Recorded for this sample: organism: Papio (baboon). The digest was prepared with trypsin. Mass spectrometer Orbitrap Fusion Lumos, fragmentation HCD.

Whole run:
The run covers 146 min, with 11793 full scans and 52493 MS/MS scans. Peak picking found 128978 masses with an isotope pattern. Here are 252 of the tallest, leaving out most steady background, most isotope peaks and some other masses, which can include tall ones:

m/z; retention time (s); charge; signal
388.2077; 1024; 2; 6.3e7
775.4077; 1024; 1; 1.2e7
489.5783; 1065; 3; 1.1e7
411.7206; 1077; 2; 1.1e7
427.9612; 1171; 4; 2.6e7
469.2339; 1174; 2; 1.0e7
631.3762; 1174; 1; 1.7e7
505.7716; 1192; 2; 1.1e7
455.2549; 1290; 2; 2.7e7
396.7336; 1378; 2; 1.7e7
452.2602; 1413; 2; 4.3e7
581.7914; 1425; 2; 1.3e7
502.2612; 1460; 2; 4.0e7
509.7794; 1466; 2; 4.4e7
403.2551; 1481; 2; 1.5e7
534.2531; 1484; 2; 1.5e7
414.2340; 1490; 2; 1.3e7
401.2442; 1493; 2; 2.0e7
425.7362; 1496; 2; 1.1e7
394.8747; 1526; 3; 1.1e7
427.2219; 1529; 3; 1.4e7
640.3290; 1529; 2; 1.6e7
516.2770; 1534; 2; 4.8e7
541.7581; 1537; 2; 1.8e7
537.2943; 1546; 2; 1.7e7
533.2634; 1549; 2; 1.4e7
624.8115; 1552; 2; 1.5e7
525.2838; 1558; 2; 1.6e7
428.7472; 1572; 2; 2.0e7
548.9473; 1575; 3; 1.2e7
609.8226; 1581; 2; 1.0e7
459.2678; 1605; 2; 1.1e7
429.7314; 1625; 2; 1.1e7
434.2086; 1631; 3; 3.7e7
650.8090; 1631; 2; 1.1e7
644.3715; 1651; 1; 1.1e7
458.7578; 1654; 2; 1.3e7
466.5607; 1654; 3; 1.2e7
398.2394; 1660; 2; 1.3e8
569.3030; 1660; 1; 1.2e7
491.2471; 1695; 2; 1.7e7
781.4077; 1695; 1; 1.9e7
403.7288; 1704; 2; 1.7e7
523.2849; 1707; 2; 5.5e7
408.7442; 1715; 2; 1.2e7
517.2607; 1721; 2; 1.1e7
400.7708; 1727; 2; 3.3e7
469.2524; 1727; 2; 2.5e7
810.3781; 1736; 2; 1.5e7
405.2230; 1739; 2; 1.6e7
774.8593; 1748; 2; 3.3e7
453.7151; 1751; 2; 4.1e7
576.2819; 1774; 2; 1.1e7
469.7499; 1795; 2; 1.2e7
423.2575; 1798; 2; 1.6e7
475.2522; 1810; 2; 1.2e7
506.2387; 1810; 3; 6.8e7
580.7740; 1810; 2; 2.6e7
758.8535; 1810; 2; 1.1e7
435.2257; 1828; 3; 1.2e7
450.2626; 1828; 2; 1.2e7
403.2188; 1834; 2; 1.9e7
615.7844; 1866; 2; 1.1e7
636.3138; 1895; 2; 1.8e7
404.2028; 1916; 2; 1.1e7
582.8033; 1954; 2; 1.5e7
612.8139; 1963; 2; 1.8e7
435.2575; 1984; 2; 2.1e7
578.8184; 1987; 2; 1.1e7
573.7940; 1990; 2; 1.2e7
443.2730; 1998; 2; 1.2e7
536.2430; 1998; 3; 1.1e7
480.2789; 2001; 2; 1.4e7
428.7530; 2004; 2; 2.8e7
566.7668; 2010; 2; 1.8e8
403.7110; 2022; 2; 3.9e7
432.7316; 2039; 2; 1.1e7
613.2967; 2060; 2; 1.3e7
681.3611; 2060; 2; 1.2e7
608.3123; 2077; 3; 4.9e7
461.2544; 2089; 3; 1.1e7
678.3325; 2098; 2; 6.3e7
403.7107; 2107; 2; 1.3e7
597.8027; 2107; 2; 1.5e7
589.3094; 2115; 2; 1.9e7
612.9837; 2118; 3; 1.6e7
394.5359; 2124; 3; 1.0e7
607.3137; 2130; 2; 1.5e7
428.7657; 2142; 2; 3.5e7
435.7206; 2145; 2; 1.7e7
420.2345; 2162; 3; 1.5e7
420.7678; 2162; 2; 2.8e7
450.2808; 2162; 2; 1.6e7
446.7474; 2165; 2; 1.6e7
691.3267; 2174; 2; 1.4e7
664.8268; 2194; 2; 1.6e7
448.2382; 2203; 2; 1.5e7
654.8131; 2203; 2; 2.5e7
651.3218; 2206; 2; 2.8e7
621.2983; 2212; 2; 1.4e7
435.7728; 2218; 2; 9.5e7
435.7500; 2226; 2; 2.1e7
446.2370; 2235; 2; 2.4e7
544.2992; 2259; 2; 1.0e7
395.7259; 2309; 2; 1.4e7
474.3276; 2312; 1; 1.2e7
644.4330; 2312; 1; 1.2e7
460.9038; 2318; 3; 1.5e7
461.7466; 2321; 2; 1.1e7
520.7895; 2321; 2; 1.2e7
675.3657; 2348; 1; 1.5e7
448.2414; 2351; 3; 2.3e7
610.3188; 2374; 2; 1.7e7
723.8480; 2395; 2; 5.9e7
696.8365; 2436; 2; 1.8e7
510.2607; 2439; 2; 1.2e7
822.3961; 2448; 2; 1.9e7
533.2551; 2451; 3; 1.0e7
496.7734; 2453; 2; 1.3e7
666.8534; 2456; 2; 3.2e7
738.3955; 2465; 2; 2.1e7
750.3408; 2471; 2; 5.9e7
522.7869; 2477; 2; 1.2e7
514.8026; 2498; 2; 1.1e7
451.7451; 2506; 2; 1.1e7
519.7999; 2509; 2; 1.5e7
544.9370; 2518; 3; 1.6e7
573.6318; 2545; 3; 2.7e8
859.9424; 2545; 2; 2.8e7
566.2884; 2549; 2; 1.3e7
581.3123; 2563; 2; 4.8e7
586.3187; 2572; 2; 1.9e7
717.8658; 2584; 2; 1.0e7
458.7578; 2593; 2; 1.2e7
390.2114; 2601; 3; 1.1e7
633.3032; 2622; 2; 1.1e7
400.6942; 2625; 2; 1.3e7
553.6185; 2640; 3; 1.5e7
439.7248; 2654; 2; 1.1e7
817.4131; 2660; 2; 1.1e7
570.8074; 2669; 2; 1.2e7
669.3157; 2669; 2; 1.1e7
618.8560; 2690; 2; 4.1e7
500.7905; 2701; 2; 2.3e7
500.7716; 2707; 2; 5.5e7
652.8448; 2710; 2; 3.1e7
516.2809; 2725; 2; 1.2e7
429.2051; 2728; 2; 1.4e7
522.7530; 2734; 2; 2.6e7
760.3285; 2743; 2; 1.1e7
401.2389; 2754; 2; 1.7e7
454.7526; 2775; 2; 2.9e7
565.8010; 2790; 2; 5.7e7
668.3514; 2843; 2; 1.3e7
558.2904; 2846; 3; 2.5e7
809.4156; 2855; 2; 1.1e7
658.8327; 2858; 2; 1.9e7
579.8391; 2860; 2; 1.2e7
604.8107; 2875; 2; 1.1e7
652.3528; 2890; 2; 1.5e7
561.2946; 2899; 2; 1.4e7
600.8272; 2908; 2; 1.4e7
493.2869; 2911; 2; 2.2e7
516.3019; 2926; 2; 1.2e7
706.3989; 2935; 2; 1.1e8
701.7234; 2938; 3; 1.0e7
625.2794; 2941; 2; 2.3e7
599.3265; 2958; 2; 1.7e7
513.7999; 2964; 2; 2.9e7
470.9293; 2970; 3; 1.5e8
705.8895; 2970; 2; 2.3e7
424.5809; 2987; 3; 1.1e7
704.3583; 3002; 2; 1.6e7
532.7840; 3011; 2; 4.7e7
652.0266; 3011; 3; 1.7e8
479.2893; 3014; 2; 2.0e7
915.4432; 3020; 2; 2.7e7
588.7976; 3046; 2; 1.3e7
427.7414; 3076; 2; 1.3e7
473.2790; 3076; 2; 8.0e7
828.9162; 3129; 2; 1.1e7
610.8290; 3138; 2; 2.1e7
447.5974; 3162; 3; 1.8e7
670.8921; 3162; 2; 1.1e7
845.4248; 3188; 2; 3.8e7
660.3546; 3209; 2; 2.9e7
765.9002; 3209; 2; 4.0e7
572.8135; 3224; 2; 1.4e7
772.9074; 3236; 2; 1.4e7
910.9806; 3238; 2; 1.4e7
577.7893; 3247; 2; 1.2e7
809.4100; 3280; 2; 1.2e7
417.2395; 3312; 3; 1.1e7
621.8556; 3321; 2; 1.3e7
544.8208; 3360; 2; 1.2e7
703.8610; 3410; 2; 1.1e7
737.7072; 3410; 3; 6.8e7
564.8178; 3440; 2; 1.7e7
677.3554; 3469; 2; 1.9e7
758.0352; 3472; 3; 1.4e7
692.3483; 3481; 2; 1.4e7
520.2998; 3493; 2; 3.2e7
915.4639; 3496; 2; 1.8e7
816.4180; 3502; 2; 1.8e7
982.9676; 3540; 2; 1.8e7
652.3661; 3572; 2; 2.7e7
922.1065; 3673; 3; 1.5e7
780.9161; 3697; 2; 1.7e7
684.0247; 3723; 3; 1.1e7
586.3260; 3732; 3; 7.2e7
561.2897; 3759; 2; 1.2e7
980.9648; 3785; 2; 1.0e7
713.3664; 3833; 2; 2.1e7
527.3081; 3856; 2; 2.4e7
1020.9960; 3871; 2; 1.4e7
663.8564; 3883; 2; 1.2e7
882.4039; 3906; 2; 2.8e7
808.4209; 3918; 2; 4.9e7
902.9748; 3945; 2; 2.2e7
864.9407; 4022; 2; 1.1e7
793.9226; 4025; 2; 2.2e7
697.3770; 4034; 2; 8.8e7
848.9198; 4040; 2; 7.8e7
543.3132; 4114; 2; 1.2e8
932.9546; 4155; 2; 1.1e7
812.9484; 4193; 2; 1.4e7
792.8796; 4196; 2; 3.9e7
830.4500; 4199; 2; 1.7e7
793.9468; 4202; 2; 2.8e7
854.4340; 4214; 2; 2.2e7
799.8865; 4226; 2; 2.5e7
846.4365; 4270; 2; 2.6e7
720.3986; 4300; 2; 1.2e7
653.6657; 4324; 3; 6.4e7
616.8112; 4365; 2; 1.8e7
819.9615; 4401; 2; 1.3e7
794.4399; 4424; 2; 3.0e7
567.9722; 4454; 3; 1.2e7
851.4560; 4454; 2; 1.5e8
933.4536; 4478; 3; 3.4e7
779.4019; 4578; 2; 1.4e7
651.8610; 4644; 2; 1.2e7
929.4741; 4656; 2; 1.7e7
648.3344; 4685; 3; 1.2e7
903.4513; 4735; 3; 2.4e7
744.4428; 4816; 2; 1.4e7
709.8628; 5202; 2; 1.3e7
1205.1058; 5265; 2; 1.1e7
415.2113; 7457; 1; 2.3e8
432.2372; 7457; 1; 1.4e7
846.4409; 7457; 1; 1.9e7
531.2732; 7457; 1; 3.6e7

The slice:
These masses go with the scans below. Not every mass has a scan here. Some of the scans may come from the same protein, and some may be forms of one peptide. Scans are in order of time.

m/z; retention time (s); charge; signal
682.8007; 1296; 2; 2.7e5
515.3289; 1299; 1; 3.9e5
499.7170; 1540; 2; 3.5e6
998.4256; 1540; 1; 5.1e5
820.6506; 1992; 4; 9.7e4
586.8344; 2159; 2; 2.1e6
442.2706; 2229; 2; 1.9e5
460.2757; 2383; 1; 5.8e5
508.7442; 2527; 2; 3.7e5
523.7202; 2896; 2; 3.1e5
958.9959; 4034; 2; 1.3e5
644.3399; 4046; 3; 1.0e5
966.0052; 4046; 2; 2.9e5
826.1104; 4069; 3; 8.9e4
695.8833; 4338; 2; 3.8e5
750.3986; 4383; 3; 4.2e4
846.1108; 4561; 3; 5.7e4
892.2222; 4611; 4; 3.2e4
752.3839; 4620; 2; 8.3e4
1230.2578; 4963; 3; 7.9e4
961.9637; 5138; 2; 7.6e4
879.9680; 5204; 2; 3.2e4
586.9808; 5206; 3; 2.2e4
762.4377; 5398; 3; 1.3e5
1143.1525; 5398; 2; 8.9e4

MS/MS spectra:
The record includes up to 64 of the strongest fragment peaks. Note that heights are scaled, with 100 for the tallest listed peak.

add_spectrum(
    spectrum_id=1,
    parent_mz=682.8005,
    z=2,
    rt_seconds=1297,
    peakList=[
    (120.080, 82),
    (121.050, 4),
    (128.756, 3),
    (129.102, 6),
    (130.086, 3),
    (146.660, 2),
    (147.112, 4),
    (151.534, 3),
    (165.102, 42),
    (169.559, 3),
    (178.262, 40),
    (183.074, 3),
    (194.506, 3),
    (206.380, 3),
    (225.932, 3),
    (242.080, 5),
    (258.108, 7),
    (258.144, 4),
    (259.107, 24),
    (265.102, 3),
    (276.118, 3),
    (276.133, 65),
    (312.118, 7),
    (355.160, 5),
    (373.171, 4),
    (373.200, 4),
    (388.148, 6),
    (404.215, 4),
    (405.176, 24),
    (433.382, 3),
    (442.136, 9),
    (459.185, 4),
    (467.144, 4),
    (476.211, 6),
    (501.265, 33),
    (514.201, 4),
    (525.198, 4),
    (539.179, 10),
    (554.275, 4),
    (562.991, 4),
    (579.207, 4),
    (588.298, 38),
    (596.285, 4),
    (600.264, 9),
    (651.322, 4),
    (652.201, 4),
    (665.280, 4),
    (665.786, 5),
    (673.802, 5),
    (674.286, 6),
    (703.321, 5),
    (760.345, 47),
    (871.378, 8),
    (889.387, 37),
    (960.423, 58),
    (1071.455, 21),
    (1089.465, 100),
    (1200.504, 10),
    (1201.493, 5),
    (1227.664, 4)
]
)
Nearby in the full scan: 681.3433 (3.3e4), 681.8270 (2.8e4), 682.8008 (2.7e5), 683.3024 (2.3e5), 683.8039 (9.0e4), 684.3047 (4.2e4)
Candidates:
- FQEAEGDSPQEK: 99%
Ions assigned: 120.080 -> F immonium; 276.133 -> b2; 960.423 -> y9; 760.345 -> y7; 588.298 -> y5; 889.387 -> y8; 501.265 -> y4; 405.176 -> b3; 259.107 -> b2-NH3; 600.264 -> y11-H2O(2+); 871.378 -> y8-H2O; 258.108 -> int. QE; 476.211 -> b4; 388.148 -> b3-NH3; 129.102 -> y1-H2O; 674.286 -> p-NH3(2+); 703.321 -> y6; 355.160 -> int. PQE; 459.185 -> b4-NH3; 147.112 -> y1; 258.144 -> y2-H2O; 404.215 -> y3; 130.086 -> y1-NH3

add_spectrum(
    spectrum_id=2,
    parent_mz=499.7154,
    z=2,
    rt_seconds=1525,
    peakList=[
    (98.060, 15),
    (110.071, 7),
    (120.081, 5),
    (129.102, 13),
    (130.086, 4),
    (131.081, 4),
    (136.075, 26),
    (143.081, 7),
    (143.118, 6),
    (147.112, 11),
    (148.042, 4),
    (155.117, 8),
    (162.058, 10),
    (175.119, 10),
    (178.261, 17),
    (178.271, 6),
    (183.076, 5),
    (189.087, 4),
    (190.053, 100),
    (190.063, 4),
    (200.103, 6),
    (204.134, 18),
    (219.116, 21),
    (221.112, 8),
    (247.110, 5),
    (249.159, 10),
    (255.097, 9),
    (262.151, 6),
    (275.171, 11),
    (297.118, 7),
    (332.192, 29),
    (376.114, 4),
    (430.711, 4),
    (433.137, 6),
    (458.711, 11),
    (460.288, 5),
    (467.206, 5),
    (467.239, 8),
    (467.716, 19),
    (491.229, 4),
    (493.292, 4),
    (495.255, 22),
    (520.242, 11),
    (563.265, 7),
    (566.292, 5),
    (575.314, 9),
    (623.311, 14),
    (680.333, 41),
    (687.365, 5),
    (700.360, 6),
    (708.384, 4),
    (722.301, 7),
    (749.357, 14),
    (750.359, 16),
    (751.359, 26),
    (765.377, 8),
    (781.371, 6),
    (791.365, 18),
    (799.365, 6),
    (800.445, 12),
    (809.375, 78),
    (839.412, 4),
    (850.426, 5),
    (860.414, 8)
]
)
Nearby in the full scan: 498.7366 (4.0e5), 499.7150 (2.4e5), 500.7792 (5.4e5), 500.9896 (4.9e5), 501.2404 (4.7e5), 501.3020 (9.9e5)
Candidates:
- [+42.0106]-M[+15.9949]EGGAYGAGK: 99%
Ions assigned: 190.053 -> b1; 809.375 -> y9; 680.333 -> y8; 332.192 -> y4; 136.075 -> Y immonium; 495.255 -> y5; 467.716 -> p-CH4SO(2+); 791.365 -> y9-H2O; 204.134 -> y2; 623.311 -> y7; 129.102 -> y1-H2O; 147.112 -> y1; 275.171 -> y3; 162.058 -> a1; 255.097 -> b2-CH4SO; 433.137 -> b4; 566.292 -> y6; 130.086 -> y1-NH3; 376.114 -> b3

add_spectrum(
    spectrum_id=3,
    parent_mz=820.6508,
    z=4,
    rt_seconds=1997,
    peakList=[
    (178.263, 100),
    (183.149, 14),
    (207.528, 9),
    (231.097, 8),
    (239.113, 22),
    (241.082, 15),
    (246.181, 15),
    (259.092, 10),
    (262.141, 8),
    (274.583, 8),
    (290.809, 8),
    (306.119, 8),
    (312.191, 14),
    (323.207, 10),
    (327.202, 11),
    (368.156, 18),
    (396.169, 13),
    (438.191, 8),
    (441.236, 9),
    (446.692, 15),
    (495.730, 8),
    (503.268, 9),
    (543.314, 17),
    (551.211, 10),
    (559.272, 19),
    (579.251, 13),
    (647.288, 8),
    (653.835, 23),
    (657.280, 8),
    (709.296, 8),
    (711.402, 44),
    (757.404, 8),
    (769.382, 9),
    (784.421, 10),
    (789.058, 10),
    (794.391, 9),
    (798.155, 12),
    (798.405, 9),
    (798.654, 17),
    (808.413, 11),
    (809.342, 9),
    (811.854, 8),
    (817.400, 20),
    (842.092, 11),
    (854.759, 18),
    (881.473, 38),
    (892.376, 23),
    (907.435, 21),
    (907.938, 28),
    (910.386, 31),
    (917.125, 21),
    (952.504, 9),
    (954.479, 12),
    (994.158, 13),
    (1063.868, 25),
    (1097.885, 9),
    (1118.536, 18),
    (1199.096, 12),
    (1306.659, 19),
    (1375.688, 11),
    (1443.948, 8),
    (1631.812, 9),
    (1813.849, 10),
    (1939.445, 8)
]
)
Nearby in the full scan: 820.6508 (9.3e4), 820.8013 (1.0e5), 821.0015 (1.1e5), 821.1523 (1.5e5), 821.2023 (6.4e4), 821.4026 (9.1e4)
Candidates:
- EEASTSLPTKPTQGASSATEPQEAPPKPAEDK: 90%
Ions assigned: 881.473 -> y8; 653.835 -> y12(2+); 1306.659 -> y12; 559.272 -> y5; 854.759 -> y25(3+); 1118.536 -> y22(2+); 241.082 -> b2-H2O; 312.191 -> int. LPT; 327.202 -> int. PTK; 784.421 -> y7; 323.207 -> int. PPK; 259.092 -> b2; 441.236 -> y8(2+); 952.504 -> y9; 231.097 -> a2; 262.141 -> y2

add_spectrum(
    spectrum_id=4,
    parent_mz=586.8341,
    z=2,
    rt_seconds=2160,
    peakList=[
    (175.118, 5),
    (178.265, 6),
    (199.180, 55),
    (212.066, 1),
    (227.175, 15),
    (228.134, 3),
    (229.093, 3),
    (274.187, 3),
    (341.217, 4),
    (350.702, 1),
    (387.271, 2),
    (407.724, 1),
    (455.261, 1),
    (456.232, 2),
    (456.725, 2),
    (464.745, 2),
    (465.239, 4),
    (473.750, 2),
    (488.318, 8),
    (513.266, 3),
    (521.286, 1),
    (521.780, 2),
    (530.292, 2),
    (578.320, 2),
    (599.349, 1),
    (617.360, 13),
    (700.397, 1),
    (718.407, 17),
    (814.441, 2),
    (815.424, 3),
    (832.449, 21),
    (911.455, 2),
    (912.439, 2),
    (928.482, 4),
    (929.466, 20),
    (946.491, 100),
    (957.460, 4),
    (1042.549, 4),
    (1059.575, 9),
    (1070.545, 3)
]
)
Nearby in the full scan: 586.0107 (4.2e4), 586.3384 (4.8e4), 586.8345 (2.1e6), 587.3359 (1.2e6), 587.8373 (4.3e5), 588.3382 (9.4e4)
Candidates:
- IINNTETLVR: 99%
Ions assigned: 946.491 -> y8; 199.180 -> a2; 832.449 -> y7; 929.466 -> y8-NH3; 718.407 -> y6; 227.175 -> b2; 617.360 -> y5; 1059.575 -> y9; 488.318 -> y4; 175.118 -> y1; 341.217 -> b3; 928.482 -> y8-H2O; 465.239 -> y8-NH3(2+); 1042.549 -> y9-NH3; 229.093 -> int. NN; 228.134 -> int. IN; 274.187 -> y2; 815.424 -> y7-NH3; 387.271 -> y3; 464.745 -> y8-H2O(2+); 521.780 -> y9-NH3(2+); 530.292 -> y9(2+); 578.320 -> p-NH3(2+); 473.750 -> y8(2+); 814.441 -> y7-H2O; 700.397 -> y6-H2O; 407.724 -> y7-H2O(2+); 521.286 -> y9-H2O(2+); 350.702 -> y6-H2O(2+); 599.349 -> y5-H2O; 455.261 -> b4

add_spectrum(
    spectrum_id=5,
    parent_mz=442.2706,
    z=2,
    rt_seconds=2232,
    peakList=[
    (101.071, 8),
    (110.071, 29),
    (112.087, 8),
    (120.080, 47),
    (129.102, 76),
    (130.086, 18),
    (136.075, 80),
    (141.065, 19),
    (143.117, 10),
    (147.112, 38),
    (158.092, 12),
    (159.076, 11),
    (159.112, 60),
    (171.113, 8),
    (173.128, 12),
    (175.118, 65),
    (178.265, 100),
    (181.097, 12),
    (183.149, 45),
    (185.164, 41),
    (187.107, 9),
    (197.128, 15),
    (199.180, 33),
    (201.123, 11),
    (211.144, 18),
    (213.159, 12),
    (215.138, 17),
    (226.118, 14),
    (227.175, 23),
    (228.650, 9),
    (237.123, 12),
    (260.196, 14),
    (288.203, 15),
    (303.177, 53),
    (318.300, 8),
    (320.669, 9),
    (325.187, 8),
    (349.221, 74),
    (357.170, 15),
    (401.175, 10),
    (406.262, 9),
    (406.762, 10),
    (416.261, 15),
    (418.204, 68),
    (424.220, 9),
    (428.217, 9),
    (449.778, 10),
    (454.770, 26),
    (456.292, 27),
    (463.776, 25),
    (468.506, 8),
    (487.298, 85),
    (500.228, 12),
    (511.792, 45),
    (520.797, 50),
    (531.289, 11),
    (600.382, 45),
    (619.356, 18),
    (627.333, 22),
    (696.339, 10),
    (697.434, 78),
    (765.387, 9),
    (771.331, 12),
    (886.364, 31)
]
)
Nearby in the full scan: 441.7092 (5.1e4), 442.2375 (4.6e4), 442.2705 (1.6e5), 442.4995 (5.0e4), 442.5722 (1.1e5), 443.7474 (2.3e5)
Candidates:
- SVPLALQR: 99%
Ions assigned: 487.298 -> y4; 697.434 -> y6; 349.221 -> y6(2+); 175.118 -> y1; 159.112 -> a2; 303.177 -> y2; 600.382 -> y5; 416.261 -> y3; 158.092 -> y1-NH3; 187.107 -> b2; 101.071 -> Q immonium; 112.087 -> R-NH3 immonium

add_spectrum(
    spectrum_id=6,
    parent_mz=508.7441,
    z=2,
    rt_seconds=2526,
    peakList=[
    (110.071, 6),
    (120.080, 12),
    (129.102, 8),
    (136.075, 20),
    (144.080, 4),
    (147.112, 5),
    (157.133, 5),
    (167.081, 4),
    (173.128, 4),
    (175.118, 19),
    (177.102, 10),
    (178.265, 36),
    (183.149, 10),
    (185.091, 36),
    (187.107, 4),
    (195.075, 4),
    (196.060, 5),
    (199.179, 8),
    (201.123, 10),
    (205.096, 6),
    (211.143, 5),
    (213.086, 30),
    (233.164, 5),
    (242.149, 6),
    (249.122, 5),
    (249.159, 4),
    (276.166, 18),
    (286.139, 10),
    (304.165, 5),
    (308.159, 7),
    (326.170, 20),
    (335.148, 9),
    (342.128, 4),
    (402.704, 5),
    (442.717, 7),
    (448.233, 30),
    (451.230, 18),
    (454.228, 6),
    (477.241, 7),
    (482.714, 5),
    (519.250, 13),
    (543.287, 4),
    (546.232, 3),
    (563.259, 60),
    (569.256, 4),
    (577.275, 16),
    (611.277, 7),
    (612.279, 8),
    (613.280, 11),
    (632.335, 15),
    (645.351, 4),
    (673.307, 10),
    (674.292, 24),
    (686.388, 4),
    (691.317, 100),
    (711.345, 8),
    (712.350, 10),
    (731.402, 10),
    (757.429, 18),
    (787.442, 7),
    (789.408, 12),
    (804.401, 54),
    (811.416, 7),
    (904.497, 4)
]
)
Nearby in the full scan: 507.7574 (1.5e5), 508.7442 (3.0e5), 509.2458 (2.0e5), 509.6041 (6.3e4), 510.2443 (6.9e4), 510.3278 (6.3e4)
Candidates:
- DPLQDIC[+57.0215]R: 99%
Ions assigned: 691.317 -> y5; 563.259 -> y4; 804.401 -> y6; 185.091 -> a2; 213.086 -> b2; 448.233 -> y3; 674.292 -> y5-NH3; 326.170 -> b3; 175.118 -> y1; 451.230 -> y7(2+); 673.307 -> y5-H2O; 183.149 -> int. PL-CO; 335.148 -> y2; 442.717 -> y7-NH3(2+); 308.159 -> b3-H2O; 454.228 -> b4; 242.149 -> int. LQ; 211.143 -> int. PL; 402.704 -> y6(2+); 195.075 -> b2-H2O; 569.256 -> b5; 546.232 -> y4-NH3

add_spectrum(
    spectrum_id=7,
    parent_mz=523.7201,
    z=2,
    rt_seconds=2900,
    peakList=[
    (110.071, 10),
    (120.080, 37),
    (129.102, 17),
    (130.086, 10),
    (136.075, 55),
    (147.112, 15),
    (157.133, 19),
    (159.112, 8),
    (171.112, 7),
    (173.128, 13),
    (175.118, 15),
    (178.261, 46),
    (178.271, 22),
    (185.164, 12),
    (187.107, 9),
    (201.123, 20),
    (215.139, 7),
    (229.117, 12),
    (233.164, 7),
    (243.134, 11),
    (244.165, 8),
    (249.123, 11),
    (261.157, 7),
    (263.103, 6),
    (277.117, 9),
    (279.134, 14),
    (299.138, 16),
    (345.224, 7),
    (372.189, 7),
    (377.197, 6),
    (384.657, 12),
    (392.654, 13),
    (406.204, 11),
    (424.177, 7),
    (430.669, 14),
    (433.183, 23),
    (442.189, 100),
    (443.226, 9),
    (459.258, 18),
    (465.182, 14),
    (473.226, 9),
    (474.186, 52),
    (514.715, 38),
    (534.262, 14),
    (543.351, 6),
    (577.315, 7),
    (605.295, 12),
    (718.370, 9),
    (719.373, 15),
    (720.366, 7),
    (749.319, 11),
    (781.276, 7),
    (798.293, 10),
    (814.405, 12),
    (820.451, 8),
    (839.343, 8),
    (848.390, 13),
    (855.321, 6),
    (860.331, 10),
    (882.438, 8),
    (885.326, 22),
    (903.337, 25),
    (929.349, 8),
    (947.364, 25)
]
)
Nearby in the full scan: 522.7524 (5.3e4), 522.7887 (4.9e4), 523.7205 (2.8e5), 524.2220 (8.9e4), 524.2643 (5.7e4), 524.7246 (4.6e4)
Candidates: not identified

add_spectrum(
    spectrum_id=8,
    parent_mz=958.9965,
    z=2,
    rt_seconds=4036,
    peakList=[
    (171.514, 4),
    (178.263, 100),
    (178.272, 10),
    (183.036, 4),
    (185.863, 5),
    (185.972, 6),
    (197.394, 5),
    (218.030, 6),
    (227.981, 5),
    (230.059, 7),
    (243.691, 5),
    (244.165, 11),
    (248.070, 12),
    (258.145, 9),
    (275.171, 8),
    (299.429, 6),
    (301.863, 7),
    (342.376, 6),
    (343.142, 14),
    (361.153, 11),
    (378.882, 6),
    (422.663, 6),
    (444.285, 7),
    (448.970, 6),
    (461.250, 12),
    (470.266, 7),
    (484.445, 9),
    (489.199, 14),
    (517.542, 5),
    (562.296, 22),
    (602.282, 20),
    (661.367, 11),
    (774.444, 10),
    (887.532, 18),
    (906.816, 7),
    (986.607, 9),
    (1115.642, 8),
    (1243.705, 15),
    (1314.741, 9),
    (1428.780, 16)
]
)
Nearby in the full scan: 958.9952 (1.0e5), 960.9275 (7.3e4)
Candidates:
- C[+57.0215]SLQNAQEVLIVTWQK: 99%
Ions assigned: 562.296 -> y4; 887.532 -> y7; 1428.780 -> y12; 1243.705 -> y10; 343.142 -> b3-H2O; 461.250 -> y3; 248.070 -> b2; 361.153 -> b3; 661.367 -> y5; 774.444 -> y6; 258.145 -> y2-NH3; 986.607 -> y8; 1314.741 -> y11; 1115.642 -> y9; 275.171 -> y2; 230.059 -> b2-H2O

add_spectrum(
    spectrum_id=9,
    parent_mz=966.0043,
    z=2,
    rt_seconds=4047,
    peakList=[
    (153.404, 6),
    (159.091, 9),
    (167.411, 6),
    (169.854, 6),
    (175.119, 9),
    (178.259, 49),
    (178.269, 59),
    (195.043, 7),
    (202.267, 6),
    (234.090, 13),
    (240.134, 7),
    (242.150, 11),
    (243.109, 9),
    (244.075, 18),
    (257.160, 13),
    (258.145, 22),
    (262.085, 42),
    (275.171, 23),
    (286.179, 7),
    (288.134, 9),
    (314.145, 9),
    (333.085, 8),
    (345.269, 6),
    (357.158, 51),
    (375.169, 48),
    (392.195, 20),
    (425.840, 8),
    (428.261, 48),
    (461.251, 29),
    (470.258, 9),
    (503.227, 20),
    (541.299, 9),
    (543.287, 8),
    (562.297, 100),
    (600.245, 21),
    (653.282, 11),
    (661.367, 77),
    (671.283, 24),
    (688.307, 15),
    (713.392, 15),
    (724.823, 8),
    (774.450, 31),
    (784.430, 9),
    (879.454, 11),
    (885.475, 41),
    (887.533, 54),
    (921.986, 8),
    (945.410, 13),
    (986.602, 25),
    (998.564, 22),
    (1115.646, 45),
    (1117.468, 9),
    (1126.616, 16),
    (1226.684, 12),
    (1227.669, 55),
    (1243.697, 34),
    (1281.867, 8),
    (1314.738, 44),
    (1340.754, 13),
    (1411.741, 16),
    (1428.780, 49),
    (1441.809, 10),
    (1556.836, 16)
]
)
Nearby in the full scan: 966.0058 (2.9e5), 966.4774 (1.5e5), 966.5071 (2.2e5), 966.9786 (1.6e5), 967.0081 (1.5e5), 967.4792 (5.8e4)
Relative to scan 8, the neutral mass is about 14.02 Da heavier. Recurring here: scan 8's y5, y6, y7, y8, y9, y10, y11 and y12. Moved by the same mass: that scan's b2 to 262.085, b3 to 375.169.
Candidates:
- C[+71.0371]SLQNAQEVLIVTWQK: 75%
- something else: 25%
Ions assigned: 562.297 -> y4; 661.367 -> y5; 887.533 -> y7; 357.158 -> b3-H2O; 1428.780 -> y12; 375.169 -> b3; 1115.646 -> y9; 1314.738 -> y11; 262.085 -> b2; 1243.697 -> y10; 774.450 -> y6; 461.251 -> y3; 986.602 -> y8; 671.283 -> b6-NH3; 275.171 -> y2; 258.145 -> y2-NH3; 600.245 -> b5-NH3; 503.227 -> b4; 244.075 -> b2-H2O; 1556.836 -> y13; 688.307 -> b6; 234.090 -> a2; 945.410 -> b8; 257.160 -> y2-H2O; 1226.684 -> y10-NH3; 242.150 -> int. LQ; 288.134 -> int. TW; 243.109 -> int. QN; 470.258 -> int. QEVL; 314.145 -> int. QNA; 159.091 -> W immonium

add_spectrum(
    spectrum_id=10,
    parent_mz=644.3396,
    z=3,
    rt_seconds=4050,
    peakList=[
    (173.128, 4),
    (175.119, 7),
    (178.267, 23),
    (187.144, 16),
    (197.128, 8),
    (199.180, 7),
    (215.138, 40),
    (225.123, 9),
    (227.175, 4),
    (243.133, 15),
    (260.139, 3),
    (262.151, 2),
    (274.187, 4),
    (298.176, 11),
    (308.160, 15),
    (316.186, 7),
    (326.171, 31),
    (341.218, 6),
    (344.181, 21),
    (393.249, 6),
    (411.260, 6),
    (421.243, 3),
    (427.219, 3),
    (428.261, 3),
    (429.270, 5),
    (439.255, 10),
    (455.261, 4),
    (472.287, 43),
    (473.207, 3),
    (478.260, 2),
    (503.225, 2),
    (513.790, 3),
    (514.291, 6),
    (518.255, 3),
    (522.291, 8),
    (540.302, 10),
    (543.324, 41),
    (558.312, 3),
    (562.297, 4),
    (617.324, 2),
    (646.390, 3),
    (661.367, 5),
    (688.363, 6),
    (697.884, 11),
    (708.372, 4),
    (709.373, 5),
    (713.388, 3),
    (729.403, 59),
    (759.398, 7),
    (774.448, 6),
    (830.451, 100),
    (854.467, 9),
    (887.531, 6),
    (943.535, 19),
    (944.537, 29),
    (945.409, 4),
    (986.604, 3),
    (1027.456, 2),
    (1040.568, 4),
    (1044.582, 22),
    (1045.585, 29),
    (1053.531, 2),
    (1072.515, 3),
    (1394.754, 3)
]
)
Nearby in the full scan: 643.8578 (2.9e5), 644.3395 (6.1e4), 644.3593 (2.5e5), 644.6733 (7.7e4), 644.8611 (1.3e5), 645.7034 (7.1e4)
Candidates:
- C[+71.0371]SLQNAQEVLIVTWQK: 35%
- something else: 65%
Ions assigned: 774.448 -> y6; 887.531 -> y7; 661.367 -> y5; 945.409 -> b8; 562.297 -> y4; 986.604 -> y8; 1027.456 -> b9-NH3; 503.225 -> b4

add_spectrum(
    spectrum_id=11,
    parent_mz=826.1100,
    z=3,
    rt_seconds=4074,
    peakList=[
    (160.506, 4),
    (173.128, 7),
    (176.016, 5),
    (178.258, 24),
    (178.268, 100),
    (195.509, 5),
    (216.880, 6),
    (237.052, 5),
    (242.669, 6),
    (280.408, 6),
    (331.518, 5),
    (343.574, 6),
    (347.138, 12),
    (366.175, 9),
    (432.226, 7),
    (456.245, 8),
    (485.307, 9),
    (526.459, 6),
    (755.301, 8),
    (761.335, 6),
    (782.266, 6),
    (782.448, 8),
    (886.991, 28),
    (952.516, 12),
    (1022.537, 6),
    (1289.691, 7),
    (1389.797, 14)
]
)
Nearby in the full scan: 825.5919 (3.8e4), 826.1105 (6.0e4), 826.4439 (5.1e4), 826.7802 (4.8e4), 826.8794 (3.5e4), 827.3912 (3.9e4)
Candidates:
- MSQLLMPGGTAPSPLRPWAPQIK: 60%
- something else: 40%
Ions assigned: 886.991 -> y17(2+); 1389.797 -> y12; 347.138 -> b3; 952.516 -> y18(2+); 485.307 -> y4

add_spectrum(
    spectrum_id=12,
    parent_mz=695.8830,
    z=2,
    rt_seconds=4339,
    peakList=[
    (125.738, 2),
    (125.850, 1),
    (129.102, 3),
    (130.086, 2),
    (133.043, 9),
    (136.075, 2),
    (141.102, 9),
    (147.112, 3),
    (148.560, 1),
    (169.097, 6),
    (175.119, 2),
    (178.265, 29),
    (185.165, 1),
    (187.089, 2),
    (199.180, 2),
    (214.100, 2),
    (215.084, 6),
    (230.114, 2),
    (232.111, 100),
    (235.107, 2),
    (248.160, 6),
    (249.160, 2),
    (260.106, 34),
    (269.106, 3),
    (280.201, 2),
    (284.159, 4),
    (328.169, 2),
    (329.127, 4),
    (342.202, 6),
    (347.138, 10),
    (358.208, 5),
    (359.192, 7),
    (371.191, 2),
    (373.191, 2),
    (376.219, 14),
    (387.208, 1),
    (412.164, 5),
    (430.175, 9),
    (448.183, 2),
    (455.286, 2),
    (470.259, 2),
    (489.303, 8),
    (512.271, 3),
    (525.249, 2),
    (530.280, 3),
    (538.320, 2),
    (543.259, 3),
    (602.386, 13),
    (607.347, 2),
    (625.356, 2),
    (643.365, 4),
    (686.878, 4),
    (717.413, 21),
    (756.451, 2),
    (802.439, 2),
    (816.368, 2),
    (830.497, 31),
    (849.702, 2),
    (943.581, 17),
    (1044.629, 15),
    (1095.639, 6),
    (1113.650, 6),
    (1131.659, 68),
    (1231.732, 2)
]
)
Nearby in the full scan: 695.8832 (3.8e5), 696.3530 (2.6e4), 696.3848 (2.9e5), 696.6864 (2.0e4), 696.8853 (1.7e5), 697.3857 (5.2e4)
Candidates:
- C[+57.0215]VSTLLDLIQTK: 99%
Ions assigned: 232.111 -> a2; 1131.659 -> y10; 260.106 -> b2; 830.497 -> y7; 717.413 -> y6; 943.581 -> y8; 1044.629 -> y9; 376.219 -> y3; 602.386 -> y5; 347.138 -> b3; 430.175 -> b4-H2O; 133.043 -> a1; 489.303 -> y4; 359.192 -> y3-NH3; 248.160 -> y2; 342.202 -> int. LLD; 1113.650 -> y10-H2O; 358.208 -> y3-H2O; 686.878 -> p-H2O(2+); 329.127 -> b3-H2O; 129.102 -> y1-H2O; 543.259 -> b5-H2O; 147.112 -> y1; 448.183 -> b4; 470.259 -> int. DLIQ; 230.114 -> int. QT; 455.286 -> int. LLDL; 130.086 -> y1-NH3

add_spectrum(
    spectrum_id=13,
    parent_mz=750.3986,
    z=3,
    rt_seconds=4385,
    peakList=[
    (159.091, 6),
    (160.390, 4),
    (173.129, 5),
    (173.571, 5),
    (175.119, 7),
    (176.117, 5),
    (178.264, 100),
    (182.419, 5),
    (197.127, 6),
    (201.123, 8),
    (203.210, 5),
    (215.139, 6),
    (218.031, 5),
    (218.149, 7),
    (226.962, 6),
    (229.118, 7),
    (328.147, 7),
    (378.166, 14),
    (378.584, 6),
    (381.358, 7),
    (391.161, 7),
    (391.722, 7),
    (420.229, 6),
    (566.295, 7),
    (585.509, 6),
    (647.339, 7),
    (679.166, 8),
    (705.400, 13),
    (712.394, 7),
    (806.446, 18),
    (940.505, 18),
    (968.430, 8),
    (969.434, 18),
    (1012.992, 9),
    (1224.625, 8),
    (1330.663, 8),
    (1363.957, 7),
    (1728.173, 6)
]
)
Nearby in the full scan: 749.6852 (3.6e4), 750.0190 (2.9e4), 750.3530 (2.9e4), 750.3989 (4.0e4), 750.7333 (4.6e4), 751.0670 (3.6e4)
Candidates:
- IKVENQLDFQDITSVVAMAK: 90%
Ions assigned: 806.446 -> y8; 940.505 -> b8; 705.400 -> y7; 1330.663 -> b11; 201.123 -> y2-NH3; 712.394 -> b6; 218.149 -> y2; 391.161 -> int. DFQ; 420.229 -> y4

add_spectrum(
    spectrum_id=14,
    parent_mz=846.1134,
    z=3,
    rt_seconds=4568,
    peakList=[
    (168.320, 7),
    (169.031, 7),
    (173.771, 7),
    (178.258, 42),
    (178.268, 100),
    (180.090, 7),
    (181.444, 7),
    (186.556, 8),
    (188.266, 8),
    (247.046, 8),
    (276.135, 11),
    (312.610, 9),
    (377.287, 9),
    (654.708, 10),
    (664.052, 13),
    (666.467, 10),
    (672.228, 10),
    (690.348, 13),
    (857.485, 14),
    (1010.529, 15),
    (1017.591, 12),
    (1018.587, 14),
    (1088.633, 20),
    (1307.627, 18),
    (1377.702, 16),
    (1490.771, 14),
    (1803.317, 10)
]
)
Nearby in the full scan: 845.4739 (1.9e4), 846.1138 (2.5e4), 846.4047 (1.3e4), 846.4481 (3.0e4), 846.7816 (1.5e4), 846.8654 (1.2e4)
Candidates:
- AGFIQDTSLILYEEVKPNLTER: 60%
- something else: 40%
Ions assigned: 1377.702 -> y11; 1010.529 -> y17(2+); 857.485 -> y7; 1490.771 -> y12; 276.135 -> b3

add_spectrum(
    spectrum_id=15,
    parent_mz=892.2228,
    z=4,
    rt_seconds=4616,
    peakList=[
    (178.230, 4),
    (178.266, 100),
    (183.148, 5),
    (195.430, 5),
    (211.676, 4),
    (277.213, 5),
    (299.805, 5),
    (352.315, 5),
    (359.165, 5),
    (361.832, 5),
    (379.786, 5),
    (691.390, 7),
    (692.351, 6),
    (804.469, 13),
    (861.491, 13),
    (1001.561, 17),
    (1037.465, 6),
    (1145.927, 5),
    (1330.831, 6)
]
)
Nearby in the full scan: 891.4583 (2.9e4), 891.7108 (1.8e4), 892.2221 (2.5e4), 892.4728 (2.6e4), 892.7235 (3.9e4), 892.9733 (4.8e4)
Candidates: no peptide assigned

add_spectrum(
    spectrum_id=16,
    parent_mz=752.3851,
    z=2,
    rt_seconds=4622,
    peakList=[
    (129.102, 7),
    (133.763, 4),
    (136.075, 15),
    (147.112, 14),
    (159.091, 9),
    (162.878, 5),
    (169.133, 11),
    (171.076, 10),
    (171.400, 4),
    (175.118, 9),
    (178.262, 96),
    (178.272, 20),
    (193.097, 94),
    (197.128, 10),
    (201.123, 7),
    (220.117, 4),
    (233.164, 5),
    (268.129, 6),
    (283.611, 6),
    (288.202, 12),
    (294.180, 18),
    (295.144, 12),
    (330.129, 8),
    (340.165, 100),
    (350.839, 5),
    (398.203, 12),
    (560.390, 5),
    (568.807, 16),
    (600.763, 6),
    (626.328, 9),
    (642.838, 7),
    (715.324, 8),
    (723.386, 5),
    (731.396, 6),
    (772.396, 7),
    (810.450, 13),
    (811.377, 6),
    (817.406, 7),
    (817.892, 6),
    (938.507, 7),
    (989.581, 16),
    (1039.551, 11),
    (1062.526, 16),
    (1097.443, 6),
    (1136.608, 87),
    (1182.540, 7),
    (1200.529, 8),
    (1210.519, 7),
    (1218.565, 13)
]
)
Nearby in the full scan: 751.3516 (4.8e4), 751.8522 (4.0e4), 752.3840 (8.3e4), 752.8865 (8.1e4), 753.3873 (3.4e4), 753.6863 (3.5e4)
Candidates: no confident match

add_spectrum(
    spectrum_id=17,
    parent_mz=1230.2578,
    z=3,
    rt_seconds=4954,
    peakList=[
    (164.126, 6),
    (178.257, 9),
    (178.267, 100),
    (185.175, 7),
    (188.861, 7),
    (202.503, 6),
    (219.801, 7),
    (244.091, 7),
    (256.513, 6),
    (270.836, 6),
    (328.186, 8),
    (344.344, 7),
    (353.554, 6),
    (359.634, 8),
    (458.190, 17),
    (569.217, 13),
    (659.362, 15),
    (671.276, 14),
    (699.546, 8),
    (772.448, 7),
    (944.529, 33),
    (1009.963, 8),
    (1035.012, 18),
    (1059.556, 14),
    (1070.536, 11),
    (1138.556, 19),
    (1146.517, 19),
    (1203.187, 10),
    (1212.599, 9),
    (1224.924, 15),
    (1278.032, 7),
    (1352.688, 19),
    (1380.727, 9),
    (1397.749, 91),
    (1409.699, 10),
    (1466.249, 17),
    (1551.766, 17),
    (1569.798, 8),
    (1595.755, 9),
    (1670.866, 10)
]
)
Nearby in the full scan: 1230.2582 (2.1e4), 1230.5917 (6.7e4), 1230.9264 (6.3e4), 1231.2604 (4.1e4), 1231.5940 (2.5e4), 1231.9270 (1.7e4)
Candidates:
- [+42.0106]-AENTEGDLNSNLLHAPYHTGDPQLDTAIGQWLR: 90%
Ions assigned: 1397.749 -> y12; 944.529 -> y8; 1138.556 -> y20(2+); 1146.517 -> b21(2+); 458.190 -> b4; 1551.766 -> y28(2+); 659.362 -> y5; 671.276 -> int. PYHTGD; 1059.556 -> y9; 569.217 -> b5-H2O; 1670.866 -> y15; 1380.727 -> y12-NH3; 1569.798 -> y14; 1009.963 -> b18(2+); 772.448 -> y6; 244.091 -> int. EN

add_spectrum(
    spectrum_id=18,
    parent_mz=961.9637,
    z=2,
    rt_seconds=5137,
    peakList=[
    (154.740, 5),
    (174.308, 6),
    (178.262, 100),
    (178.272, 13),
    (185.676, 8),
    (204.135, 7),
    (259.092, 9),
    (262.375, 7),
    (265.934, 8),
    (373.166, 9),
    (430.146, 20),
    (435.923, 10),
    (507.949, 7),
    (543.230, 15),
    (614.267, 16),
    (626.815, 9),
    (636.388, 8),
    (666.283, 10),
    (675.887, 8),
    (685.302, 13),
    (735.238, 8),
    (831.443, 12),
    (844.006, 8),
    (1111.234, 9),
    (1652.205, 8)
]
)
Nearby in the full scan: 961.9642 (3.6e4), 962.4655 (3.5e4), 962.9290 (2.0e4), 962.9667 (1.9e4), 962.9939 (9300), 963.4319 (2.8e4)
Candidates:
- EEEPLSSIYGVPTTSEGK: 60%
- something else: 40%
Ions assigned: 685.302 -> b6; 259.092 -> b2; 204.135 -> y2

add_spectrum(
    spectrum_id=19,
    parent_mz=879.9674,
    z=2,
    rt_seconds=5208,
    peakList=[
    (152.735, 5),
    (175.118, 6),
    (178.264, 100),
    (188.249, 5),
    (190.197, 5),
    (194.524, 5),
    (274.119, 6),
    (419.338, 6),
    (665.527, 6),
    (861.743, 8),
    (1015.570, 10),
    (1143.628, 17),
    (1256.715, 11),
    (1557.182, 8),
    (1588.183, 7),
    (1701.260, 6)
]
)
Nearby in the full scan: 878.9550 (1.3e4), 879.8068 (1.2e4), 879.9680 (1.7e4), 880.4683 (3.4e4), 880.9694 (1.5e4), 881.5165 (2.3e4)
Candidates:
- SWASAIQAQVNALMLR: 90%
Ions assigned: 1143.628 -> y10; 1256.715 -> y11; 1015.570 -> y9; 274.119 -> b2; 175.118 -> y1

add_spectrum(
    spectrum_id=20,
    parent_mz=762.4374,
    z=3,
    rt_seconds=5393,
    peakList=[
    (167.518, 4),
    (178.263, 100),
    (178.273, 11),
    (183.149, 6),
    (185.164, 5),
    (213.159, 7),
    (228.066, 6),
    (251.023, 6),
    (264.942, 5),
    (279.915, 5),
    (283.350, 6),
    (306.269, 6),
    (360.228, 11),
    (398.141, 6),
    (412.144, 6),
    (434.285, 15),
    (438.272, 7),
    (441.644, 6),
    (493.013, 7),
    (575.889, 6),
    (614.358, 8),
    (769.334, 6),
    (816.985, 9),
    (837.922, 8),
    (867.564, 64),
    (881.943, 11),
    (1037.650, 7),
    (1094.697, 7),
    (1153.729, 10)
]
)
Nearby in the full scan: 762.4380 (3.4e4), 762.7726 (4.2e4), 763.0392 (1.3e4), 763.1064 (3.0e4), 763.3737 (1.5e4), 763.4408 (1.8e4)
Candidates:
- VIFLQGGGSGQFGAVPLNLIGLK: 60%
- something else: 40%
Ions assigned: 867.564 -> y8; 434.285 -> y8(2+); 360.228 -> b3; 1094.697 -> y11; 213.159 -> b2; 438.272 -> int. PLNL; 185.164 -> a2

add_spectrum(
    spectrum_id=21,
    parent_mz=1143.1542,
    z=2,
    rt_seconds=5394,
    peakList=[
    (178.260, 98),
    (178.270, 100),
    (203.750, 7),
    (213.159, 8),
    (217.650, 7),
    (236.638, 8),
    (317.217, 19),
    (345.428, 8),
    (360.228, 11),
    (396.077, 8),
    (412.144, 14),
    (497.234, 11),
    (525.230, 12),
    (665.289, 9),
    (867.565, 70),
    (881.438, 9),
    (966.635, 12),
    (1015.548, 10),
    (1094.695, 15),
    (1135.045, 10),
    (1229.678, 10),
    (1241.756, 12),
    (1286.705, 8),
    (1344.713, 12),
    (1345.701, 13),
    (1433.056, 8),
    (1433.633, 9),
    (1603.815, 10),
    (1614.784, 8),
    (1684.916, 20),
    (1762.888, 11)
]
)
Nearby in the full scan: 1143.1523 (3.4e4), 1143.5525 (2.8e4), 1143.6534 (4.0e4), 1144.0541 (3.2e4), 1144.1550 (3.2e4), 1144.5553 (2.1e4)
Candidates:
- VIFLQGGGSGQFGAVPLNLIGLK: 90%
Ions assigned: 867.565 -> y8; 1684.916 -> y18; 317.217 -> y3; 1094.695 -> y11; 966.635 -> y9; 1241.756 -> y12; 360.228 -> b3; 213.159 -> b2

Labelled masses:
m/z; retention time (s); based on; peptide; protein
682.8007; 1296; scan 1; FQEAEGDSPQEK; Transcription factor A, mitochondrial (A0A096P577)
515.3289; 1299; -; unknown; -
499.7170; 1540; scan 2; [+42.0106]-M[+15.9949]EGGAYGAGK; SYNGR1
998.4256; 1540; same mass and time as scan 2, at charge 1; [+42.0106]-M[+15.9949]EGGAYGAGK; SYNGR1
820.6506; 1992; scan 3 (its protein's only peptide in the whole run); EEASTSLPTKPTQGASSATEPQEAPPKPAEDK; CLPTM1 (rests on one peptide)
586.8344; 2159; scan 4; IINNTETLVR; Phosphoserine aminotransferase (A0A8I5NER9)
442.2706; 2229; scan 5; SVPLALQR; USP7
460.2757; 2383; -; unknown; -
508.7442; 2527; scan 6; DPLQDIC[+57.0215]R; PGM2L1
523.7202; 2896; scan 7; unknown; -
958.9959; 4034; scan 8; C[+57.0215]SLQNAQEVLIVTWQK; CD200
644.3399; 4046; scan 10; C[+71.0371]SLQNAQEVLIVTWQK (only a guess); CD200, if the peptide is right
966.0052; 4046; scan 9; C[+71.0371]SLQNAQEVLIVTWQK (uncertain); CD200, if the peptide is right
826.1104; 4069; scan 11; MSQLLMPGGTAPSPLRPWAPQIK (uncertain); SYN3, if the peptide is right
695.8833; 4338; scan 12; C[+57.0215]VSTLLDLIQTK; AP2B1
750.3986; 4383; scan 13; IKVENQLDFQDITSVVAMAK; SYN3
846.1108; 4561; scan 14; AGFIQDTSLILYEEVKPNLTER (uncertain); USP7, if the peptide is right
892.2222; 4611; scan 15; unknown; -
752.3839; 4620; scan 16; unknown; -
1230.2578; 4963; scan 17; [+42.0106]-AENTEGDLNSNLLHAPYHTGDPQLDTAIGQWLR; PGM2L1
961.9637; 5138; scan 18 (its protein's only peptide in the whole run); EEEPLSSIYGVPTTSEGK (uncertain); ANKEF1, if the peptide is right (rests on one peptide)
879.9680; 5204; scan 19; SWASAIQAQVNALMLR; CDK5RAP1
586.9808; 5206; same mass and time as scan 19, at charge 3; SWASAIQAQVNALMLR; CDK5RAP1
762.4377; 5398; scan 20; VIFLQGGGSGQFGAVPLNLIGLK (uncertain); Phosphoserine aminotransferase (A0A8I5NER9), if the peptide is right
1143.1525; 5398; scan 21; VIFLQGGGSGQFGAVPLNLIGLK; Phosphoserine aminotransferase (A0A8I5NER9)

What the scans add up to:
- Scans 4 and 21: 2 peptides of Phosphoserine aminotransferase (A0A8I5NER9, Papio anubis). These scans cover residues 52-61 and 72-94 of its 370 residues. Scan 20 may belong here too.
- Scans 6 and 17: 2 peptides of Glucose 1,6-bisphosphate synthase (PGM2L1, A0A096MUB3, Papio anubis). These scans cover residues 2-34 and 230-237 of its 622 residues.